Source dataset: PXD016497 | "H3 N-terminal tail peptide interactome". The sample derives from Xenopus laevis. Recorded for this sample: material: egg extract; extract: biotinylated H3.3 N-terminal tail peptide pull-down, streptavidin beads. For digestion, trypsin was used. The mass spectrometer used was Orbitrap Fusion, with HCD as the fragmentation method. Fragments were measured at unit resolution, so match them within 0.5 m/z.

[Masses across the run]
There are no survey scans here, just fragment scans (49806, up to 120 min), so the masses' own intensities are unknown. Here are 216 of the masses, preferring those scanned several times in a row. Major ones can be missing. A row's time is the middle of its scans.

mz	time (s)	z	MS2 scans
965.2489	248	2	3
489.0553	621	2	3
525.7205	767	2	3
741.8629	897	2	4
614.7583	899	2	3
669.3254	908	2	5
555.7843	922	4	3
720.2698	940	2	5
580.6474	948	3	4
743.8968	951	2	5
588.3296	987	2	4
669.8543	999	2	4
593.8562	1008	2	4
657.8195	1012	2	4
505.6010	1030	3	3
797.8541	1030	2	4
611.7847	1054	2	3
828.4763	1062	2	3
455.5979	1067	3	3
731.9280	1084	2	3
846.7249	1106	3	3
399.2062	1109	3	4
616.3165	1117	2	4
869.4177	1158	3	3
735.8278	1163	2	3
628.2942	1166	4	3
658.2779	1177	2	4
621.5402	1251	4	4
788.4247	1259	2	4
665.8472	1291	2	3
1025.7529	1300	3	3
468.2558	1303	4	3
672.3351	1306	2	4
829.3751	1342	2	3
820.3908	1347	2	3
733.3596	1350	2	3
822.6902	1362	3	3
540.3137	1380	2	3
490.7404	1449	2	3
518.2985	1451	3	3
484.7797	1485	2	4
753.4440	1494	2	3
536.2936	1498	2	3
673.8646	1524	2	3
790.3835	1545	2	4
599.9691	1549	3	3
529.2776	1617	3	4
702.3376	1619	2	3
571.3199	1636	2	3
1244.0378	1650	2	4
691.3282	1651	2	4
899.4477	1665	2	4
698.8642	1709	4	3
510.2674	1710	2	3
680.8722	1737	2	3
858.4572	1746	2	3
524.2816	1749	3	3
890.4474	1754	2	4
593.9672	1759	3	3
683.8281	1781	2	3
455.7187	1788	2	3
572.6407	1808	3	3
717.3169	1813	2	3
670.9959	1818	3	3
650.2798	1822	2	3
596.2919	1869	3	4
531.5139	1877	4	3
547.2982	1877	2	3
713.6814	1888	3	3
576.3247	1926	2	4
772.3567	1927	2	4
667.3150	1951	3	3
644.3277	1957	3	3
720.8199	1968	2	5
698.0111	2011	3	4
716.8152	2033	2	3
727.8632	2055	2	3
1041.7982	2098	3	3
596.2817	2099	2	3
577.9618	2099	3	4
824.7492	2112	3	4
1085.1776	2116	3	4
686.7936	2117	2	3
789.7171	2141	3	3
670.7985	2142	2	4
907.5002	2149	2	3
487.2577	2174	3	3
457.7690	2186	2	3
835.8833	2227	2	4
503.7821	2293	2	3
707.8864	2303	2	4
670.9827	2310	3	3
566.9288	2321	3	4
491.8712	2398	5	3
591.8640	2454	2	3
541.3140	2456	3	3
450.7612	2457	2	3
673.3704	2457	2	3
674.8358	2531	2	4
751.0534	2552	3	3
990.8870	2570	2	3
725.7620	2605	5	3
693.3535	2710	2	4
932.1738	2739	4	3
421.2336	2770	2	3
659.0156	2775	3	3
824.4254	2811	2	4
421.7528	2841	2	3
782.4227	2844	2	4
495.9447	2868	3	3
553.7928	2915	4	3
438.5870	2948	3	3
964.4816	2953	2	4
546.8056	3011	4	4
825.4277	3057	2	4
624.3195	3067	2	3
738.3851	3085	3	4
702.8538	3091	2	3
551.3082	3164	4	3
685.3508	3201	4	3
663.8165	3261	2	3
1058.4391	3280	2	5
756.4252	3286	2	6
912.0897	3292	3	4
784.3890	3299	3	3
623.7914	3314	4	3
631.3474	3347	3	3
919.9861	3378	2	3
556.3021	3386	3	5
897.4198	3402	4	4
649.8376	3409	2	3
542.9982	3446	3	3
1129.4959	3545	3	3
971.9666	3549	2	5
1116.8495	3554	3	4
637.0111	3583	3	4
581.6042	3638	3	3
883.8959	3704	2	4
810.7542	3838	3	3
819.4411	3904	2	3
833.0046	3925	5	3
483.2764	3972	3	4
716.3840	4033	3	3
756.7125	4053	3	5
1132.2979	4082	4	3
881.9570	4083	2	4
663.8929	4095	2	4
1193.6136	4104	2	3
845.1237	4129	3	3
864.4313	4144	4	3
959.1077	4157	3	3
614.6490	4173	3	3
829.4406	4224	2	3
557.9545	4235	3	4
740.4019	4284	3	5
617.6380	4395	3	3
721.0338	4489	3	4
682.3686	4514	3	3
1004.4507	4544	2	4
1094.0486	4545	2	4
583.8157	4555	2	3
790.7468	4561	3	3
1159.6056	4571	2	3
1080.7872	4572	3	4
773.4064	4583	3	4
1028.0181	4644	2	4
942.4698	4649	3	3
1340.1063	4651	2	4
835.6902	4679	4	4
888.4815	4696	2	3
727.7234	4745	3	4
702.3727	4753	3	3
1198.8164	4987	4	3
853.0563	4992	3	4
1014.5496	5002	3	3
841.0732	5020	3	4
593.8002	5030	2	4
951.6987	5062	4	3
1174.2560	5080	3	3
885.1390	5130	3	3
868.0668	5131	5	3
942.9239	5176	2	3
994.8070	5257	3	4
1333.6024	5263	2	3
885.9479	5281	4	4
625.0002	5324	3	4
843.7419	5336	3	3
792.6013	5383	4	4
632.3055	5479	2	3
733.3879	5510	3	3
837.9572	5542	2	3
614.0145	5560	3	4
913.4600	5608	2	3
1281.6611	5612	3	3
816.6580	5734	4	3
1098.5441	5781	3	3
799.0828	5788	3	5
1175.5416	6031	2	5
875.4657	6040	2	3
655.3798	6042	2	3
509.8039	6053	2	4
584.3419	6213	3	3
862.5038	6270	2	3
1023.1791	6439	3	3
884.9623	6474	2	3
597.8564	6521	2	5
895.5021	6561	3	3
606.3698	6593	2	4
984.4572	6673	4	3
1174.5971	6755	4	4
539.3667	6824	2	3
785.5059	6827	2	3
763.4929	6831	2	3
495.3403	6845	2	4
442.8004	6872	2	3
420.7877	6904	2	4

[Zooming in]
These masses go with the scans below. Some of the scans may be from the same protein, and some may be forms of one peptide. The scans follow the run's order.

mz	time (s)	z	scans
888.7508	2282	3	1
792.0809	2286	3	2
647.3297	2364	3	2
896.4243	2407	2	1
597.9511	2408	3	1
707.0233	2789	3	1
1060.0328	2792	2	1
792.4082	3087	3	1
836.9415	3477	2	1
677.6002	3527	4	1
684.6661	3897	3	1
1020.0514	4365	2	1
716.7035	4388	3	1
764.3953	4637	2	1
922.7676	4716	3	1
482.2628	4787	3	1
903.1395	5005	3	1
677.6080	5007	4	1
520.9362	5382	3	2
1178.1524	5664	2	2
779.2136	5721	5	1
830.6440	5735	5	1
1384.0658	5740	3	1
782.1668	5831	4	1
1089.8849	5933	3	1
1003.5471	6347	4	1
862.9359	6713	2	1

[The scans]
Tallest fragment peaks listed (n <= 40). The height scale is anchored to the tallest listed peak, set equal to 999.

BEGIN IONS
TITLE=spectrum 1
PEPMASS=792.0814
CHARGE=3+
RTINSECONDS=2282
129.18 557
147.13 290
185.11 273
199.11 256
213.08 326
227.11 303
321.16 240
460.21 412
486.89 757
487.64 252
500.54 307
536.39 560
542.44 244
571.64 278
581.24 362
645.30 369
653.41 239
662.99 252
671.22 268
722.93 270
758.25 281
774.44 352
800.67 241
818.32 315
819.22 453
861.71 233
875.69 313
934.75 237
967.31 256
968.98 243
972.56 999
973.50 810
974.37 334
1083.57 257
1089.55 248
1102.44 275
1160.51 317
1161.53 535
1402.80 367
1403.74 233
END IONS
Candidate: VREAQSFISAAIEPETGKPSEK (90%)
From: Splicing regulatory glutamine/lysine-rich protein 1 (LOC108707282, A0A1L8HRJ3)
Explained peaks: 972.56 -> y9, 486.89 -> y9++, 460.21 -> y4, 645.30 -> y6, 1402.80 -> b13, 581.24 -> b11++, 1160.51 -> b11, 818.32 -> b7, 875.69 -> y8, 147.13 -> y1, 671.22 -> b6, 1083.57 -> y10-H2O, 1089.55 -> b10, 653.41 -> b6-H2O, 1403.74 -> b13 isotope

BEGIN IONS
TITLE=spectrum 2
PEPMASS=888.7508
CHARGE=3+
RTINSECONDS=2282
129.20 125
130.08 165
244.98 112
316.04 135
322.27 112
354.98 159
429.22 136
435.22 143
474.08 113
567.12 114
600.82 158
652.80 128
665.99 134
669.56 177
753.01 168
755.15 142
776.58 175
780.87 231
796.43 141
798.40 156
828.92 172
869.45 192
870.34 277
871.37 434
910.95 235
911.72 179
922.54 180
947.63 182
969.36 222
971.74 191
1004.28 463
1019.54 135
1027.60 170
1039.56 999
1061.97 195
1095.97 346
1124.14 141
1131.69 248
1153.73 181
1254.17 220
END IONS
Candidate: ASDEALAADTKEEETGTEWERVAR (90%)
From: Clathrin light chain (cltb.S, A0A8J1MQ88)
Explained peaks: 1039.56 -> y18++, 1004.28 -> y17++, 1095.97 -> y19++, 1131.69 -> y20++, 910.95 -> y15++, 798.40 -> y6-H2O, 796.43 -> y13++, 474.08 -> b5

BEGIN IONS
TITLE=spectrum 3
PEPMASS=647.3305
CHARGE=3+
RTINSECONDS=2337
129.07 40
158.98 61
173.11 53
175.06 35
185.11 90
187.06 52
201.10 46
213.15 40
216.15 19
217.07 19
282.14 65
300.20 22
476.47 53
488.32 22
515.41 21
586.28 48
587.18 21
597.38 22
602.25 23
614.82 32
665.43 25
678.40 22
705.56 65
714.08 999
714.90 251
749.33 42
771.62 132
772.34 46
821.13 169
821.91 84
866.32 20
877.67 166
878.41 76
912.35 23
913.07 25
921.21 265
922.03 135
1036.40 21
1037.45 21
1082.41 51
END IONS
Candidate: VSLVDPHRASEYPQWR (99%)
From: methylcrotonoyl-CoA carboxylase (LOC108714206, A0A8J1MYD4)
Explained peaks: 714.08 -> y11++, 921.21 -> y15++, 821.13 -> y13++, 877.67 -> y14++, 771.62 -> y12++, 878.41 -> y6, 282.14 -> b3-H2O, 187.06 -> b2, 586.28 -> y4, 749.33 -> y5, 175.06 -> y1, 665.43 -> y10++, 488.32 -> b9++, 300.20 -> b3, 587.18 -> y4 isotope, 1036.40 -> y8

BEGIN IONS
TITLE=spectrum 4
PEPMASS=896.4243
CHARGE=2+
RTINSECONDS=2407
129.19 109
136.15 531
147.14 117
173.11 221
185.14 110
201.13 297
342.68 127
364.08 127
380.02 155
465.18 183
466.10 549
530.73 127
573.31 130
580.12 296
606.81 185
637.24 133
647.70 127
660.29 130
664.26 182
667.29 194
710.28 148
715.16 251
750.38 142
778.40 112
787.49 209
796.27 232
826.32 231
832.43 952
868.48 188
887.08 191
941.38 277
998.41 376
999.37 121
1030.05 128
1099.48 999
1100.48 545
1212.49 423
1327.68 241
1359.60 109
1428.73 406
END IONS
Candidate: SLYTDITGDTSGDYRK (99%)
From: Annexin (anxa11.S, Q641H0)
Explained peaks: 1099.48 -> y10, 466.10 -> y3, 1100.48 -> y10 isotope, 136.15 -> imm Y, 1212.49 -> y11, 1428.73 -> y13, 998.41 -> y9, 201.13 -> b2, 580.12 -> b5, 941.38 -> y8, 1327.68 -> y12, 796.27 -> y14++, 826.32 -> y7, 173.11 -> a2, 787.49 -> y14-H2O++, 606.81 -> y11++, 465.18 -> b4, 664.26 -> y12++, 364.08 -> b3, 999.37 -> y9 isotope, 147.14 -> y1

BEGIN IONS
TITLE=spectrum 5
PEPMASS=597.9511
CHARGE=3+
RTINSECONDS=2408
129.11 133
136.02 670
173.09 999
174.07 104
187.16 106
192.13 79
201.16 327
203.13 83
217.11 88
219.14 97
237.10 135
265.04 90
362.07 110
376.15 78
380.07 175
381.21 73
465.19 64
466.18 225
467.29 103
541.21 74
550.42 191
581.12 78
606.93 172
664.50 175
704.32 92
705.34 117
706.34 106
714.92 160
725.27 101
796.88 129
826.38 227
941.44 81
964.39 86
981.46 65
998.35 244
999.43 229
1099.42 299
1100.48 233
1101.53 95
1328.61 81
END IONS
The same neutral mass as scan 4, in a different charge state and at about the same time. The peaks in common include that scan's b4, y3, y7, y8, y9, y10, y11++ and y12++.
Candidate: SLYTDITGDTSGDYRK (99%)
From: Annexin (anxa11.S, Q641H0)
Explained peaks: 173.09 -> a2, 136.02 -> imm Y, 201.16 -> b2, 1099.42 -> y10, 998.35 -> y9, 1100.48 -> y10 isotope, 826.38 -> y7, 466.18 -> y3, 550.42 -> y10++, 664.50 -> y12++, 606.93 -> y11++, 714.92 -> y13++, 129.11 -> y1-H2O, 725.27 -> y6, 941.44 -> y8, 581.12 -> y4, 541.21 -> y10-H2O++, 981.46 -> y9-NH3, 465.19 -> b4

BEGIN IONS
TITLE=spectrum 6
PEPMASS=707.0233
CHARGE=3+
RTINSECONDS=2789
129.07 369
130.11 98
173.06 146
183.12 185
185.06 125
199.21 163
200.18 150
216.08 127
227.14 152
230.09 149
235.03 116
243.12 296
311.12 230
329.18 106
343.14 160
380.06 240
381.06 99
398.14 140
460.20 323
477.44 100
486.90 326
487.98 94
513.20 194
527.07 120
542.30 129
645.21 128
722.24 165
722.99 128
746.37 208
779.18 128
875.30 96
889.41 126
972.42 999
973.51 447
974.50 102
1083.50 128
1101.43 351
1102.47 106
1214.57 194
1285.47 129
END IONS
Compared with scan 1, the neutral mass is about 255.17 Da lighter. Shared peaks include that scan's y4, y6, y8, y9 and y9++.
Candidate: EAQSFISAAIEPETGKPSEK (99%)
From: Splicing regulatory glutamine/lysine-rich protein 1 (LOC108707282, A0A1L8HRJ3)
Explained peaks: 972.42 -> y9, 973.51 -> y9 isotope, 129.07 -> y1-H2O, 1101.43 -> y10, 486.90 -> y9++, 460.20 -> y4, 311.12 -> b3-H2O, 746.37 -> y7, 1214.57 -> y11, 722.24 -> y14++, 173.06 -> a2, 398.14 -> b4-H2O, 542.30 -> y10-H2O++, 1285.47 -> y12, 645.21 -> y6, 779.18 -> y15++, 1083.50 -> y10-H2O, 1102.47 -> y10 isotope, 329.18 -> b3, 875.30 -> y8

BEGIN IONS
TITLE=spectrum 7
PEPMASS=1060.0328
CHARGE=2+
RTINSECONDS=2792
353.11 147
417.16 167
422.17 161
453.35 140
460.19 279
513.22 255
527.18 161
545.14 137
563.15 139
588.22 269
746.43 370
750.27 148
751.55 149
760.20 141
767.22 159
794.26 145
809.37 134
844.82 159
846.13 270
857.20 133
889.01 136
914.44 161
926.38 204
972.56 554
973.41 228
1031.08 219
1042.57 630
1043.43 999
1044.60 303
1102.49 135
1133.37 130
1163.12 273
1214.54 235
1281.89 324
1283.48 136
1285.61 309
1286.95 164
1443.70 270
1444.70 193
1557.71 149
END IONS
The same neutral mass as scan 6, at another charge and at about the same time. Shared peaks include that scan's y4, y7, y9, y11 and y12.
Candidate: EAQSFISAAIEPETGKPSEK (90%)
From: Splicing regulatory glutamine/lysine-rich protein 1 (LOC108707282, A0A1L8HRJ3)
Explained peaks: 972.56 -> y9, 746.43 -> y7, 1285.61 -> y12, 460.19 -> y4, 1443.70 -> y14, 588.22 -> y5, 1214.54 -> y11, 973.41 -> y9 isotope, 1444.70 -> y14 isotope, 563.15 -> b5, 545.14 -> b5-H2O

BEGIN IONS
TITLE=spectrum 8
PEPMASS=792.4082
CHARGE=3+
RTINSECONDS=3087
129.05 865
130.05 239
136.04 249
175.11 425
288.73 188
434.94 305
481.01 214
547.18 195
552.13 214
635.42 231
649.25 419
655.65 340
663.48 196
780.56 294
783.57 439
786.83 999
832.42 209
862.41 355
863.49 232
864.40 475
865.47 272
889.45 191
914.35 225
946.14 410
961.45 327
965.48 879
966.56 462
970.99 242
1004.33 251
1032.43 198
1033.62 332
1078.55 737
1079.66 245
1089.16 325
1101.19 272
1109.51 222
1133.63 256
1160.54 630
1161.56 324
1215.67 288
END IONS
Candidate: YRDPSSVGVAQHLTNTVFIDR (99%)
From: Splicing regulatory glutamine/lysine-rich protein 1 (LOC108707282, A0A1L8HRJ3)
Explained peaks: 965.48 -> y8, 1078.55 -> y9, 1160.54 -> b11, 864.40 -> y7, 966.56 -> y8 isotope, 175.11 -> y1, 649.25 -> y5 or b12++, 862.41 -> b8, 961.45 -> b9, 1161.56 -> b11 isotope, 1215.67 -> y10, 865.47 -> y7 isotope, 1101.19 -> b20++, 136.04 -> imm Y, 1079.66 -> y9 isotope, 970.99 -> y18++, 863.49 -> b8 isotope, 1032.43 -> b10, 663.48 -> y11-H2O++

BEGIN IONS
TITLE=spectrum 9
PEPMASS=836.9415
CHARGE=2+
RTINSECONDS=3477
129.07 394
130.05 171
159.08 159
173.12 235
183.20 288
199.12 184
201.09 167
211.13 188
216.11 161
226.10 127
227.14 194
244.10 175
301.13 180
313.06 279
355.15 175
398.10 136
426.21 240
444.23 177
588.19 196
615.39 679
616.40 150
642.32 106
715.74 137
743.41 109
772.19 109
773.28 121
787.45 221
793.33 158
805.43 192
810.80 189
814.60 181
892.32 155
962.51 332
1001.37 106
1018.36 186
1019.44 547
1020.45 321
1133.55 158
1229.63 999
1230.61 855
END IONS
Candidate: SLDGAPIGGTTDQSLLK (90%)
From: Band 4.1-like protein 2 isoform X1 (epb41l2.L, A0A8J1KNI1)
Explained peaks: 1229.63 -> y12, 1230.61 -> y12 isotope, 615.39 -> y12++, 1019.44 -> y10, 129.07 -> y1-H2O, 962.51 -> y9, 1020.45 -> y10 isotope, 183.20 -> b2-H2O, 426.21 -> b5-H2O, 173.12 -> a2, 787.45 -> y7-NH3, 588.19 -> y5, 444.23 -> b5, 355.15 -> b4-H2O or y3-H2O, 201.09 -> b2, 793.33 -> y16++

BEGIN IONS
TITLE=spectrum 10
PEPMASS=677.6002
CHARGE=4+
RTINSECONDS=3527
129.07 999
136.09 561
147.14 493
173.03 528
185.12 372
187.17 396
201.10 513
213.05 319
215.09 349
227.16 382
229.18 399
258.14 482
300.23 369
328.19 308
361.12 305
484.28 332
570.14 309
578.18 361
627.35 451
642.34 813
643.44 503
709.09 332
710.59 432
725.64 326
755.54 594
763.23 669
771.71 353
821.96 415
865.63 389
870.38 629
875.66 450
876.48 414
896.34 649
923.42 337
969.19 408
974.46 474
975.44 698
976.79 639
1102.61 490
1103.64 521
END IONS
Candidate: unidentified

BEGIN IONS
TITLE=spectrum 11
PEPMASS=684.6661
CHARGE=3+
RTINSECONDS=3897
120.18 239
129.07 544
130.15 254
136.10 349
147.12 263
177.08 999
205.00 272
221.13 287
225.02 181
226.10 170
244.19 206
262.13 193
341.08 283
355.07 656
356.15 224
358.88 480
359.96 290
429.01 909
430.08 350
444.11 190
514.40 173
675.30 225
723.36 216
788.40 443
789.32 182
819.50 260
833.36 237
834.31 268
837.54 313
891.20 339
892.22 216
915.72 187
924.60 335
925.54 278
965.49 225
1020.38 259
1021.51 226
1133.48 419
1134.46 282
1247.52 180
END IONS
Candidate: GFGTDEQAIIECLGNRSNK (99%)
From: Annexin (anxa11.S, Q641H0)
Explained peaks: 177.08 -> a2, 129.07 -> y1-H2O, 788.40 -> y7, 1133.48 -> y10, 891.20 -> y8, 924.60 -> y17++, 341.08 -> y9+++, 1134.46 -> y10 isotope, 205.00 -> b2, 147.12 -> y1, 1020.38 -> y9, 120.18 -> imm F, 675.30 -> y6, 723.36 -> y13++, 892.22 -> y8 isotope, 262.13 -> b3, 789.32 -> y7 isotope

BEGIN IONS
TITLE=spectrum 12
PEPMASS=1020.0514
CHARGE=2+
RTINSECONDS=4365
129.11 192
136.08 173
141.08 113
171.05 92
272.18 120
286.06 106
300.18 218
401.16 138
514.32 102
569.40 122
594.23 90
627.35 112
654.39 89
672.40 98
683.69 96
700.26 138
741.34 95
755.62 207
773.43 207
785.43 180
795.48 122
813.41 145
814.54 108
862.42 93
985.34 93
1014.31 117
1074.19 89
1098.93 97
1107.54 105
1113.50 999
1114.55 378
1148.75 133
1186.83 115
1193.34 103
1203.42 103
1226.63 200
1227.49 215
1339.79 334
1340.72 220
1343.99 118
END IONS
Candidate: LWDDGIILPQDSRNVIGK (90%)
From: methylcrotonoyl-CoA carboxylase (LOC108714206, A0A8J1MYD4)
Explained peaks: 1113.50 -> y10, 1114.55 -> y10 isotope, 1339.79 -> y12, 1340.72 -> y12 isotope, 300.18 -> b2, 755.62 -> y14++ or b13++, 773.43 -> y7, 1226.63 -> y11, 129.11 -> y1-H2O, 785.43 -> a7, 813.41 -> b7, 700.26 -> b6, 795.48 -> b7-H2O, 272.18 -> a2, 672.40 -> a6

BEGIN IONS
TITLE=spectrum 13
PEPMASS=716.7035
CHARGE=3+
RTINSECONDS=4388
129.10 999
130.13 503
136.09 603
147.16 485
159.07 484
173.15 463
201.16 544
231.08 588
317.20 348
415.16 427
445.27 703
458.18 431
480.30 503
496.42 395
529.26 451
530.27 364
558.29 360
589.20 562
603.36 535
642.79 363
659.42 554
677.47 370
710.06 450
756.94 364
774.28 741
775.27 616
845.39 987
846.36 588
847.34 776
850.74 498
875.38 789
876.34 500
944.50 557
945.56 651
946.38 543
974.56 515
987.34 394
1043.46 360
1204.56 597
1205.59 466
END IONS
Candidate: VSSGRDLGCVTEVADTLGAVAK (90%)
From: Protein arginine N-methyltransferase 5 (prmt5.L, Q2VPH9)
Explained peaks: 129.10 -> y1-H2O, 845.39 -> y9, 875.38 -> b9, 774.28 -> y8 or y16++, 445.27 -> y5, 1204.56 -> b12, 846.36 -> y9 isotope, 944.50 -> y10, 659.42 -> y7, 974.56 -> b10, 876.34 -> b9 isotope, 147.16 -> y1, 159.07 -> a2, 1205.59 -> b12 isotope, 558.29 -> y6, 317.20 -> y3

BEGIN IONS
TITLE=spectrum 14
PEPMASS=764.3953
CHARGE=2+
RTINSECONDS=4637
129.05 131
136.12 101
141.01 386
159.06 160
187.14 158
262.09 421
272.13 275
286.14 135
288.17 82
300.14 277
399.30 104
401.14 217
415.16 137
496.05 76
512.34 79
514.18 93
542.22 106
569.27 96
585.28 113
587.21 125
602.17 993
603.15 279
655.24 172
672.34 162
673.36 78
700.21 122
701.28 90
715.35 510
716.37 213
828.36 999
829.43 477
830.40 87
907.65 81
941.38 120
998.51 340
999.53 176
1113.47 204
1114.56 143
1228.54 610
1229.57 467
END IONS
Relative to scan 12, this peptide measures about 511.31 Da lighter. Shared peaks include scan 12's b2 and b6. Shifted by that mass: that scan's y7 to 262.09 (y2 here), y10 to 602.17 (y5 here), y11 to 715.35 (y6 here), y12 to 828.36 (y7 here).
Candidate: LWDDGIILPQDSR (99%)
From: methylcrotonoyl-CoA carboxylase (LOC108714206, A0A8J1MYD4)
Explained peaks: 828.36 -> y7, 602.17 -> y5, 1228.54 -> y11, 715.35 -> y6, 829.43 -> y7 isotope, 1229.57 -> y11 isotope, 262.09 -> y2, 998.51 -> y9, 603.15 -> y5 isotope, 300.14 -> b2, 272.13 -> a2, 716.37 -> y6 isotope, 1113.47 -> y10, 999.53 -> y9 isotope, 159.06 -> imm W, 1114.56 -> y10 isotope, 415.16 -> b3, 587.21 -> b5, 700.21 -> b6, 941.38 -> y8, 585.28 -> y5-NH3, 569.27 -> b5-H2O

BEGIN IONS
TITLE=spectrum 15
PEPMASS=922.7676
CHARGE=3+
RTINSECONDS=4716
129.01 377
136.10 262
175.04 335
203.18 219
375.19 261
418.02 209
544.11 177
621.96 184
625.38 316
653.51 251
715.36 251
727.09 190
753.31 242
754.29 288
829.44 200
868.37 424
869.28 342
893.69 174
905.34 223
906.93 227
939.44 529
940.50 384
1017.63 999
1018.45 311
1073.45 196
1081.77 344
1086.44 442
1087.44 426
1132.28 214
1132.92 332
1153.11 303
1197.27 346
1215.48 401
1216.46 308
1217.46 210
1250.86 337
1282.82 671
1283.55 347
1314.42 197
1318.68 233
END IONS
Candidate: MAGDETQPTRFAFVEFADQSYVTR (99%)
From: Splicing regulatory glutamine/lysine-rich protein 1 (LOC108707282, A0A1L8HRJ3)
Explained peaks: 1017.63 -> y17++, 1282.82 -> y22++, 939.44 -> y8, 1086.44 -> y9, 868.37 -> y7, 1215.48 -> y10, 940.50 -> y8 isotope, 1081.77 -> y18++, 175.04 -> y1, 625.38 -> y5, 1216.46 -> y10 isotope, 136.10 -> imm Y, 375.19 -> y3, 715.36 -> y18-H2O+++ or b7-H2O, 653.51 -> b12++, 753.31 -> y6, 905.34 -> b16-H2O++, 203.18 -> b2, 1132.28 -> y19++, 1314.42 -> y11, 727.09 -> b13++, 544.11 -> b10++ or y9++

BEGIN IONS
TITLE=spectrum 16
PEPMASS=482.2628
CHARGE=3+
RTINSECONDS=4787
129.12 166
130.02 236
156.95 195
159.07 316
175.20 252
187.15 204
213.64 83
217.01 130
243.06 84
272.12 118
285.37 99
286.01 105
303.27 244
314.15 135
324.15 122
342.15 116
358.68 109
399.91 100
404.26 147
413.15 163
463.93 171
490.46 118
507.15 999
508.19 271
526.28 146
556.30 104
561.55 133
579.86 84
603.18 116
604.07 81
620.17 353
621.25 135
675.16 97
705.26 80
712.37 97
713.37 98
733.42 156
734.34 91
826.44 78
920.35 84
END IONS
Candidate: VNQAIWLLCTGAR (99%)
From: Small ribosomal subunit protein uS7 (rps5.S, Q7SYU3)
Explained peaks: 507.15 -> y5, 620.17 -> y6, 159.07 -> imm W, 508.19 -> y5 isotope, 175.20 -> y1, 303.27 -> y3, 413.15 -> b4 or b7++, 733.42 -> y7, 404.26 -> y4, 526.28 -> b5, 314.15 -> a3, 621.25 -> y6 isotope, 324.15 -> b3-H2O, 342.15 -> b3, 712.37 -> b6, 734.34 -> y7 isotope

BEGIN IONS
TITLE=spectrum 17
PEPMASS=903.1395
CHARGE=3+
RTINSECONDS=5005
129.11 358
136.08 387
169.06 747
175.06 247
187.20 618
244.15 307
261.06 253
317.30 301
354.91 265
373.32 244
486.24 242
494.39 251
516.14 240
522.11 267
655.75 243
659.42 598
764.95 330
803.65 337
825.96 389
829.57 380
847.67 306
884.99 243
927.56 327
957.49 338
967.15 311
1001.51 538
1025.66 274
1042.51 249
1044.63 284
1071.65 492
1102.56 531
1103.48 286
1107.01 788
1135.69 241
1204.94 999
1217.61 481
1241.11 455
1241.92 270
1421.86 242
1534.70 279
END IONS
Candidate: EGLPVALDKHILGFDTGDAVLNDAAR (99%)
From: RNA transcription, translation and transport factor protein (rtraf, Q63ZS0)
Explained peaks: 1204.94 -> y23++, 1107.01 -> y21++, 169.06 -> b2-H2O, 187.20 -> b2, 659.42 -> y6, 1001.51 -> y10, 1102.56 -> y11, 1217.61 -> y12, 829.57 -> y8, 957.49 -> y18++, 803.65 -> b15++ or y23+++, 317.30 -> y3, 1103.48 -> y11 isotope, 1534.70 -> y15, 522.11 -> b10-H2O++, 1042.51 -> b10-H2O, 175.06 -> y1, 1421.86 -> y14

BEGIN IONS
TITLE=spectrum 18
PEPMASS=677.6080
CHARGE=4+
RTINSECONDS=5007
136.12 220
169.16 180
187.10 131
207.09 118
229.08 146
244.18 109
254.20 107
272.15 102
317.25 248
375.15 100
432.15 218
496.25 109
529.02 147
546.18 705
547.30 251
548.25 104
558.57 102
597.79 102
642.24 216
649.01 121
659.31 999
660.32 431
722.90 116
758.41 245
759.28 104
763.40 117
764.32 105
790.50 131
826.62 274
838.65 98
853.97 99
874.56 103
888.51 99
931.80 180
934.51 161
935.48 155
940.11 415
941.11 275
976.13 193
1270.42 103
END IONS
The same neutral mass as scan 17, at another charge and at about the same time. The peaks in common include that scan's b2, y3 and y6.
Candidate: EGLPVALDKHILGFDTGDAVLNDAAR (90%)
From: RNA transcription, translation and transport factor protein (rtraf, Q63ZS0)
Explained peaks: 659.31 -> y6, 546.18 -> y5, 660.32 -> y6 isotope, 940.11 -> b18++, 547.30 -> y5 isotope, 317.25 -> y3, 758.41 -> y7, 432.15 -> y4, 642.24 -> y6-NH3, 229.08 -> y2-NH3, 187.10 -> b2, 496.25 -> b5, 759.28 -> y7 isotope, 272.15 -> a3, 853.97 -> b16++

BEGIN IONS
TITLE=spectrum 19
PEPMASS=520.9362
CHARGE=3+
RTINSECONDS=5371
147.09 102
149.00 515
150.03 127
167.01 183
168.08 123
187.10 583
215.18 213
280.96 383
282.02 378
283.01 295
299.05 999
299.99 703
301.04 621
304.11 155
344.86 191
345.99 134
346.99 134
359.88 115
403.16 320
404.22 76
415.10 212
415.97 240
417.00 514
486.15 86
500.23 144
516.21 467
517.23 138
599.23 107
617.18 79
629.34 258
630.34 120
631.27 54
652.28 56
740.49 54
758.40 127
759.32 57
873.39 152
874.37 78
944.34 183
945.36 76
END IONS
Candidate: TIAECVADELINAAK (99%)
From: Small ribosomal subunit protein uS7 (rps5.S, Q7SYU3)
Explained peaks: 187.10 -> a2, 516.21 -> y5, 403.16 -> y4, 629.34 -> y6, 215.18 -> b2, 415.10 -> b4, 344.86 -> b7++, 944.34 -> y9, 873.39 -> y8, 500.23 -> b5-H2O, 517.23 -> y5 isotope, 758.40 -> y7, 630.34 -> y6 isotope, 599.23 -> b6-H2O, 147.09 -> y1, 617.18 -> b6, 874.37 -> y8 isotope, 945.36 -> y9 isotope, 404.22 -> y4 isotope, 759.32 -> y7 isotope, 740.49 -> y7-H2O

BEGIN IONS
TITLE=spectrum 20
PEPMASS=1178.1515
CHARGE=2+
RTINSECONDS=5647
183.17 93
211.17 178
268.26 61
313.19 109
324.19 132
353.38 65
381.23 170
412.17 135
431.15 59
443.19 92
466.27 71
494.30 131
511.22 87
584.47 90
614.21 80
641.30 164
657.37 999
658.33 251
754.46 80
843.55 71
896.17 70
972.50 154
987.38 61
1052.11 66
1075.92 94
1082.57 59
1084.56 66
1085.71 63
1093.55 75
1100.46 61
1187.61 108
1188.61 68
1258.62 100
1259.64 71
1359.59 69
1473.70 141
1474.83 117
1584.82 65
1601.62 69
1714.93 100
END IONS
Candidate: GIPLLFLQNTASQESVPTNVVK (99%)
From: methylcrotonoyl-CoA carboxylase (LOC108714206, A0A8J1MYD4)
Explained peaks: 657.37 -> y6, 658.33 -> y6 isotope, 381.23 -> b4, 641.30 -> b6, 972.50 -> y9, 1473.70 -> y14, 494.30 -> b5, 1474.83 -> y14 isotope, 1187.61 -> y11, 1714.93 -> y16, 1258.62 -> y12, 754.46 -> b7, 1093.55 -> y20++, 1259.64 -> y12 isotope, 843.55 -> y8, 466.27 -> a5, 1359.59 -> y13, 1188.61 -> y11 isotope, 353.38 -> a4, 1584.82 -> y15-NH3, 268.26 -> b3, 1100.46 -> y10, 1082.57 -> y10-H2O

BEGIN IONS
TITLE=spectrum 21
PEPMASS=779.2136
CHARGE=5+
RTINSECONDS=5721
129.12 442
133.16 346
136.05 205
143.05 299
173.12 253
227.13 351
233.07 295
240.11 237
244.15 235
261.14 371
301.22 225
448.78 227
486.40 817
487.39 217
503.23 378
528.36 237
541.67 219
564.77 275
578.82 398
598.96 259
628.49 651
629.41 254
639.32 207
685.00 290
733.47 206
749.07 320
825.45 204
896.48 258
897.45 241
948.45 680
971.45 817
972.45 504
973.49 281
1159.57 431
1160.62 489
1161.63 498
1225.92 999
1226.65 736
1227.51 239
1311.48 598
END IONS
Candidate: AGPHKEIYPYVIQELRPTLDELGISTPEELGLDKA (90%)
From: Cytochrome c oxidase subunit 5A, mitochondrial (XELAEV_18018062mg, A0A974DED0)
Explained peaks: 1225.92 -> b21++ or b33+++, 486.40 -> y9++, 971.45 -> y9, 948.45 -> b16++, 628.49 -> b11++, 972.45 -> y9 isotope, 129.12 -> b2, 1159.57 -> y11, 578.82 -> b10++, 503.23 -> y5, 749.07 -> b13++, 685.00 -> b12++, 896.48 -> b8, 173.12 -> b4-H2O++, 448.78 -> b8++, 733.47 -> b7, 136.05 -> imm Y

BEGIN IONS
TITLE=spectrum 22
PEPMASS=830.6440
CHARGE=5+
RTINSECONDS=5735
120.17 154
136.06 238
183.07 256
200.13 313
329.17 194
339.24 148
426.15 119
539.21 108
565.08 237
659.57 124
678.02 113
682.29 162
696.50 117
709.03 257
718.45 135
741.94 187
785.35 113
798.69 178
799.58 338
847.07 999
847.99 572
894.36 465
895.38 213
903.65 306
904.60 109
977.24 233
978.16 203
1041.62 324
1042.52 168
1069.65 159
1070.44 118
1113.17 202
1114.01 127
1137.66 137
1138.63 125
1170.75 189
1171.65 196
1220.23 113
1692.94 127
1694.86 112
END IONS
Candidate: AQEIAIQNRLPTVYLVDSGGAFLPLQAELFPDKQHGGR (99%)
From: methylcrotonoyl-CoA carboxylase (LOC108714206, A0A8J1MYD4)
Explained peaks: 847.07 -> y15++, 894.36 -> y8, 799.58 -> b14++, 1041.62 -> y9, 200.13 -> b2, 903.65 -> y16++, 183.07 -> b2-NH3, 136.06 -> imm Y, 977.24 -> y17++, 895.38 -> y8 isotope, 1113.17 -> y21++, 329.17 -> b3, 1170.75 -> y22++, 741.94 -> y13++, 798.69 -> y14++, 1042.52 -> y9 isotope, 682.29 -> y6, 1069.65 -> y20++, 120.17 -> imm F, 1137.66 -> b10, 1692.94 -> y15, 426.15 -> y4, 1220.23 -> y23++ or b23-H2O++, 678.02 -> y12++

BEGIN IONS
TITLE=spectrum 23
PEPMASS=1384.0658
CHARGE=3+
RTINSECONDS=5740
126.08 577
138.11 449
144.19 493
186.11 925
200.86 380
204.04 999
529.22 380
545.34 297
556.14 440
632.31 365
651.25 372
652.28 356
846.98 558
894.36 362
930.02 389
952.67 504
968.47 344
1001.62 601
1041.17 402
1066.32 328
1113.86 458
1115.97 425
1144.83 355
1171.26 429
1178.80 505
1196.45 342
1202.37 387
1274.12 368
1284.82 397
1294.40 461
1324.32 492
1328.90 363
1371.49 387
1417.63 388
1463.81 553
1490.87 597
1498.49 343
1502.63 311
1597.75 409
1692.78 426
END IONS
Candidate: not identified

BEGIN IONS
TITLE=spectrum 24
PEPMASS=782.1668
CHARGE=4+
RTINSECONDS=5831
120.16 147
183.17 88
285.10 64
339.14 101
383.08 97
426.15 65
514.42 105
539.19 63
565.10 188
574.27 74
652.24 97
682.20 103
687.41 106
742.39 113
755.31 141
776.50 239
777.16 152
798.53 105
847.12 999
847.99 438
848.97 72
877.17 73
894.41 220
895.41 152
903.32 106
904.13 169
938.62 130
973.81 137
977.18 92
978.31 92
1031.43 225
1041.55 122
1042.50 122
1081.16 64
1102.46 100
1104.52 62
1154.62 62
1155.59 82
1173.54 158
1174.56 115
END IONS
Compared with scan 22, this peptide measures about 1023.55 Da lighter. Recurring here: that scan's y4, y6, y8, y9, y14++, y15++, y16++ and y17++.
Candidate: LPTVYLVDSGGAFLPLQAELFPDKQHGGR (99%)
From: methylcrotonoyl-CoA carboxylase (LOC108714206, A0A8J1MYD4)
Explained peaks: 847.12 -> y15++, 894.41 -> y8, 565.10 -> y15+++, 1173.54 -> b12, 895.41 -> y8 isotope, 120.16 -> imm F, 1041.55 -> y9, 1174.56 -> b12 isotope, 687.41 -> b6, 903.32 -> y16++, 798.53 -> y14++, 682.20 -> y6, 1102.46 -> b11, 977.18 -> y17++, 183.17 -> a2, 1155.59 -> b12-H2O, 574.27 -> b5, 426.15 -> y4, 1154.62 -> y10

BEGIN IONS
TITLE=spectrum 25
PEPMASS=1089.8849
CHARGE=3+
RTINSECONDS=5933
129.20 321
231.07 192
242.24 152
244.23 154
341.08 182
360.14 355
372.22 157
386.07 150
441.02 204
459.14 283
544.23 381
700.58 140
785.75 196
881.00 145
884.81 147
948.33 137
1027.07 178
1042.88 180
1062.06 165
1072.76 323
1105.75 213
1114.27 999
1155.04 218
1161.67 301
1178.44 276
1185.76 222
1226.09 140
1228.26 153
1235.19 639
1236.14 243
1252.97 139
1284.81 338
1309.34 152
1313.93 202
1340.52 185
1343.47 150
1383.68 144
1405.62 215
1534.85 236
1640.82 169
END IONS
Candidate: TEEVIQVIEPDSSTVASVAHLEEITENVTK (90%)
From: Band 4.1-like protein 2 isoform X1 (epb41l2.L, A0A8J1KNI1)
Explained peaks: 1114.27 -> y21++, 1235.19 -> y23++, 544.23 -> a5, 360.14 -> b3, 1284.81 -> y24++, 129.20 -> y1-H2O, 459.14 -> b4, 1178.44 -> y22++, 1405.62 -> y26++, 1340.52 -> b12, 1640.82 -> y15, 1383.68 -> y12, 1226.09 -> y23-H2O++

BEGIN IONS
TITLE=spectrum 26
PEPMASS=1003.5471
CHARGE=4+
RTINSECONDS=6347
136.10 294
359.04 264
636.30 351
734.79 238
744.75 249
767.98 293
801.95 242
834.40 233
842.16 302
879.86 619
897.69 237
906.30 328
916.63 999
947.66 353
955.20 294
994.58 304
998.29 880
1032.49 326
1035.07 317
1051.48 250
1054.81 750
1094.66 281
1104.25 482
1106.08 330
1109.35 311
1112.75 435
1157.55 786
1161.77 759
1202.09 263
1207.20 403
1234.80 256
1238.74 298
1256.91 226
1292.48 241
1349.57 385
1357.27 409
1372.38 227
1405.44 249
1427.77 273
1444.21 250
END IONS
Candidate: QLRAQEIAIQNRLPTVYLVDSGGAFLPLQAELFPDK (90%)
From: methylcrotonoyl-CoA carboxylase (LOC108714206, A0A8J1MYD4)
Explained peaks: 916.63 -> b16++ or y25+++, 998.29 -> b17++, 1157.55 -> y10, 1161.77 -> b20++, 1054.81 -> b18++, 1104.25 -> b19++, 947.66 -> y8, 842.16 -> b23+++, 136.10 -> imm Y, 767.98 -> b13++, 1427.77 -> b26++, 359.04 -> y3, 801.95 -> y15++

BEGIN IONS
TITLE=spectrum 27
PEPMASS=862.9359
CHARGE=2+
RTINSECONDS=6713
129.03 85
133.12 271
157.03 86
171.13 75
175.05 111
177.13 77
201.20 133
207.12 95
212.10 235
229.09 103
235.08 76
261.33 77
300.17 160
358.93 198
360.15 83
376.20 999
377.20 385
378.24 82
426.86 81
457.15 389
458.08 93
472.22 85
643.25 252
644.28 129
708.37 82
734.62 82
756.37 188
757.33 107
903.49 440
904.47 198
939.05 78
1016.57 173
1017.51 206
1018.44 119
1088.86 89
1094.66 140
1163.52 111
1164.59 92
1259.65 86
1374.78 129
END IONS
Candidate: SFDPNFLFLWPNAR as its M+1 isotope (99%)
From: methylcrotonoyl-CoA carboxylase (LOC108714206, A0A8J1MYD4)
Explained peaks: 903.49 -> y7, 457.15 -> y4, 643.25 -> y5, 904.47 -> y7 isotope, 756.37 -> y6, 1016.57 -> y8, 644.28 -> y5 isotope, 1374.78 -> y11, 175.05 -> y1, 1163.52 -> y9, 757.33 -> y6 isotope, 229.09 -> y2-NH3, 207.12 -> a2, 458.08 -> y4 isotope, 1164.59 -> y9 isotope, 157.03 -> y1-H2O, 1259.65 -> y10-H2O, 360.15 -> y3, 708.37 -> b6, 235.08 -> b2

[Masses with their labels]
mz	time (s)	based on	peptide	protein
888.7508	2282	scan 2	ASDEALAADTKEEETGTEWERVAR	cltb.S
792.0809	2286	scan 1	VREAQSFISAAIEPETGKPSEK	Splicing regulatory glutamine/lysine-rich protein 1 (A0A1L8HRJ3)
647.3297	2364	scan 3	VSLVDPHRASEYPQWR	methylcrotonoyl-CoA carboxylase (A0A8J1MYD4)
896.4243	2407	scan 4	SLYTDITGDTSGDYRK	anxa11.S
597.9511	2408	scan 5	SLYTDITGDTSGDYRK	anxa11.S
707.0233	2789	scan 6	EAQSFISAAIEPETGKPSEK	Splicing regulatory glutamine/lysine-rich protein 1 (A0A1L8HRJ3)
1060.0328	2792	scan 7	EAQSFISAAIEPETGKPSEK	Splicing regulatory glutamine/lysine-rich protein 1 (A0A1L8HRJ3)
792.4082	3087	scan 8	YRDPSSVGVAQHLTNTVFIDR	Splicing regulatory glutamine/lysine-rich protein 1 (A0A1L8HRJ3)
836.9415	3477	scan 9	SLDGAPIGGTTDQSLLK	epb41l2.L
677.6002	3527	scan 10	unknown	-
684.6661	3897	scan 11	GFGTDEQAIIECLGNRSNK	anxa11.S
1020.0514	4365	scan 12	LWDDGIILPQDSRNVIGK	methylcrotonoyl-CoA carboxylase (A0A8J1MYD4)
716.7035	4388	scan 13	VSSGRDLGCVTEVADTLGAVAK	prmt5.L
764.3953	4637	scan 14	LWDDGIILPQDSR	methylcrotonoyl-CoA carboxylase (A0A8J1MYD4)
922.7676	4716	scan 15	MAGDETQPTRFAFVEFADQSYVTR	Splicing regulatory glutamine/lysine-rich protein 1 (A0A1L8HRJ3)
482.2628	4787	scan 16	VNQAIWLLCTGAR	rps5.S
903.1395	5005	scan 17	EGLPVALDKHILGFDTGDAVLNDAAR	rtraf
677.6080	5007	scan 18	EGLPVALDKHILGFDTGDAVLNDAAR	rtraf
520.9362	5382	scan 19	TIAECVADELINAAK	rps5.S
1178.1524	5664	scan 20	GIPLLFLQNTASQESVPTNVVK	methylcrotonoyl-CoA carboxylase (A0A8J1MYD4)
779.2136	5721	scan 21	AGPHKEIYPYVIQELRPTLDELGISTPEELGLDKA	Cytochrome c oxidase subunit 5A, mitochondrial (A0A974DED0)
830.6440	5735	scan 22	AQEIAIQNRLPTVYLVDSGGAFLPLQAELFPDKQHGGR	methylcrotonoyl-CoA carboxylase (A0A8J1MYD4)
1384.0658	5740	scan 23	unknown	-
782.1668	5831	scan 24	LPTVYLVDSGGAFLPLQAELFPDKQHGGR	methylcrotonoyl-CoA carboxylase (A0A8J1MYD4)
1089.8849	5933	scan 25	TEEVIQVIEPDSSTVASVAHLEEITENVTK	epb41l2.L
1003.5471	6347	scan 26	QLRAQEIAIQNRLPTVYLVDSGGAFLPLQAELFPDK	methylcrotonoyl-CoA carboxylase (A0A8J1MYD4)
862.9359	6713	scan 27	SFDPNFLFLWPNAR as its M+1 isotope	methylcrotonoyl-CoA carboxylase (A0A8J1MYD4)

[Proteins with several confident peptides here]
- Scans 1, 6, 7, 8 and 15: 4 peptides of Splicing regulatory glutamine/lysine-rich protein 1 (LOC108707282, A0A1L8HRJ3). These scans cover residues 57-77, 231-254 and 299-320 of its 563 residues.
- Scans 3, 12, 14, 20, 22, 24, 26 and 27: 8 peptides of methylcrotonoyl-CoA carboxylase (LOC108714206, A0A8J1MYD4). These scans cover residues 158-198, 399-420, 465-494 and 532-549 of its 572 residues.
- Scans 4, 5 and 11: 2 peptides of Annexin (anxa11.S, Q641H0). These scans cover residues 212-230 and 477-492 of its 502 residues.
- Scans 9 and 25: 2 peptides of Band 4.1-like protein 2 isoform X1 (epb41l2.L, A0A8J1KNI1). These scans cover residues 538-554 and 989-1018 of its 1203 residues.
- Scans 16 and 19: 2 peptides of Small ribosomal subunit protein uS7 (rps5.S, Q7SYU3). These scans cover residues 146-158 and 167-181 of its 203 residues.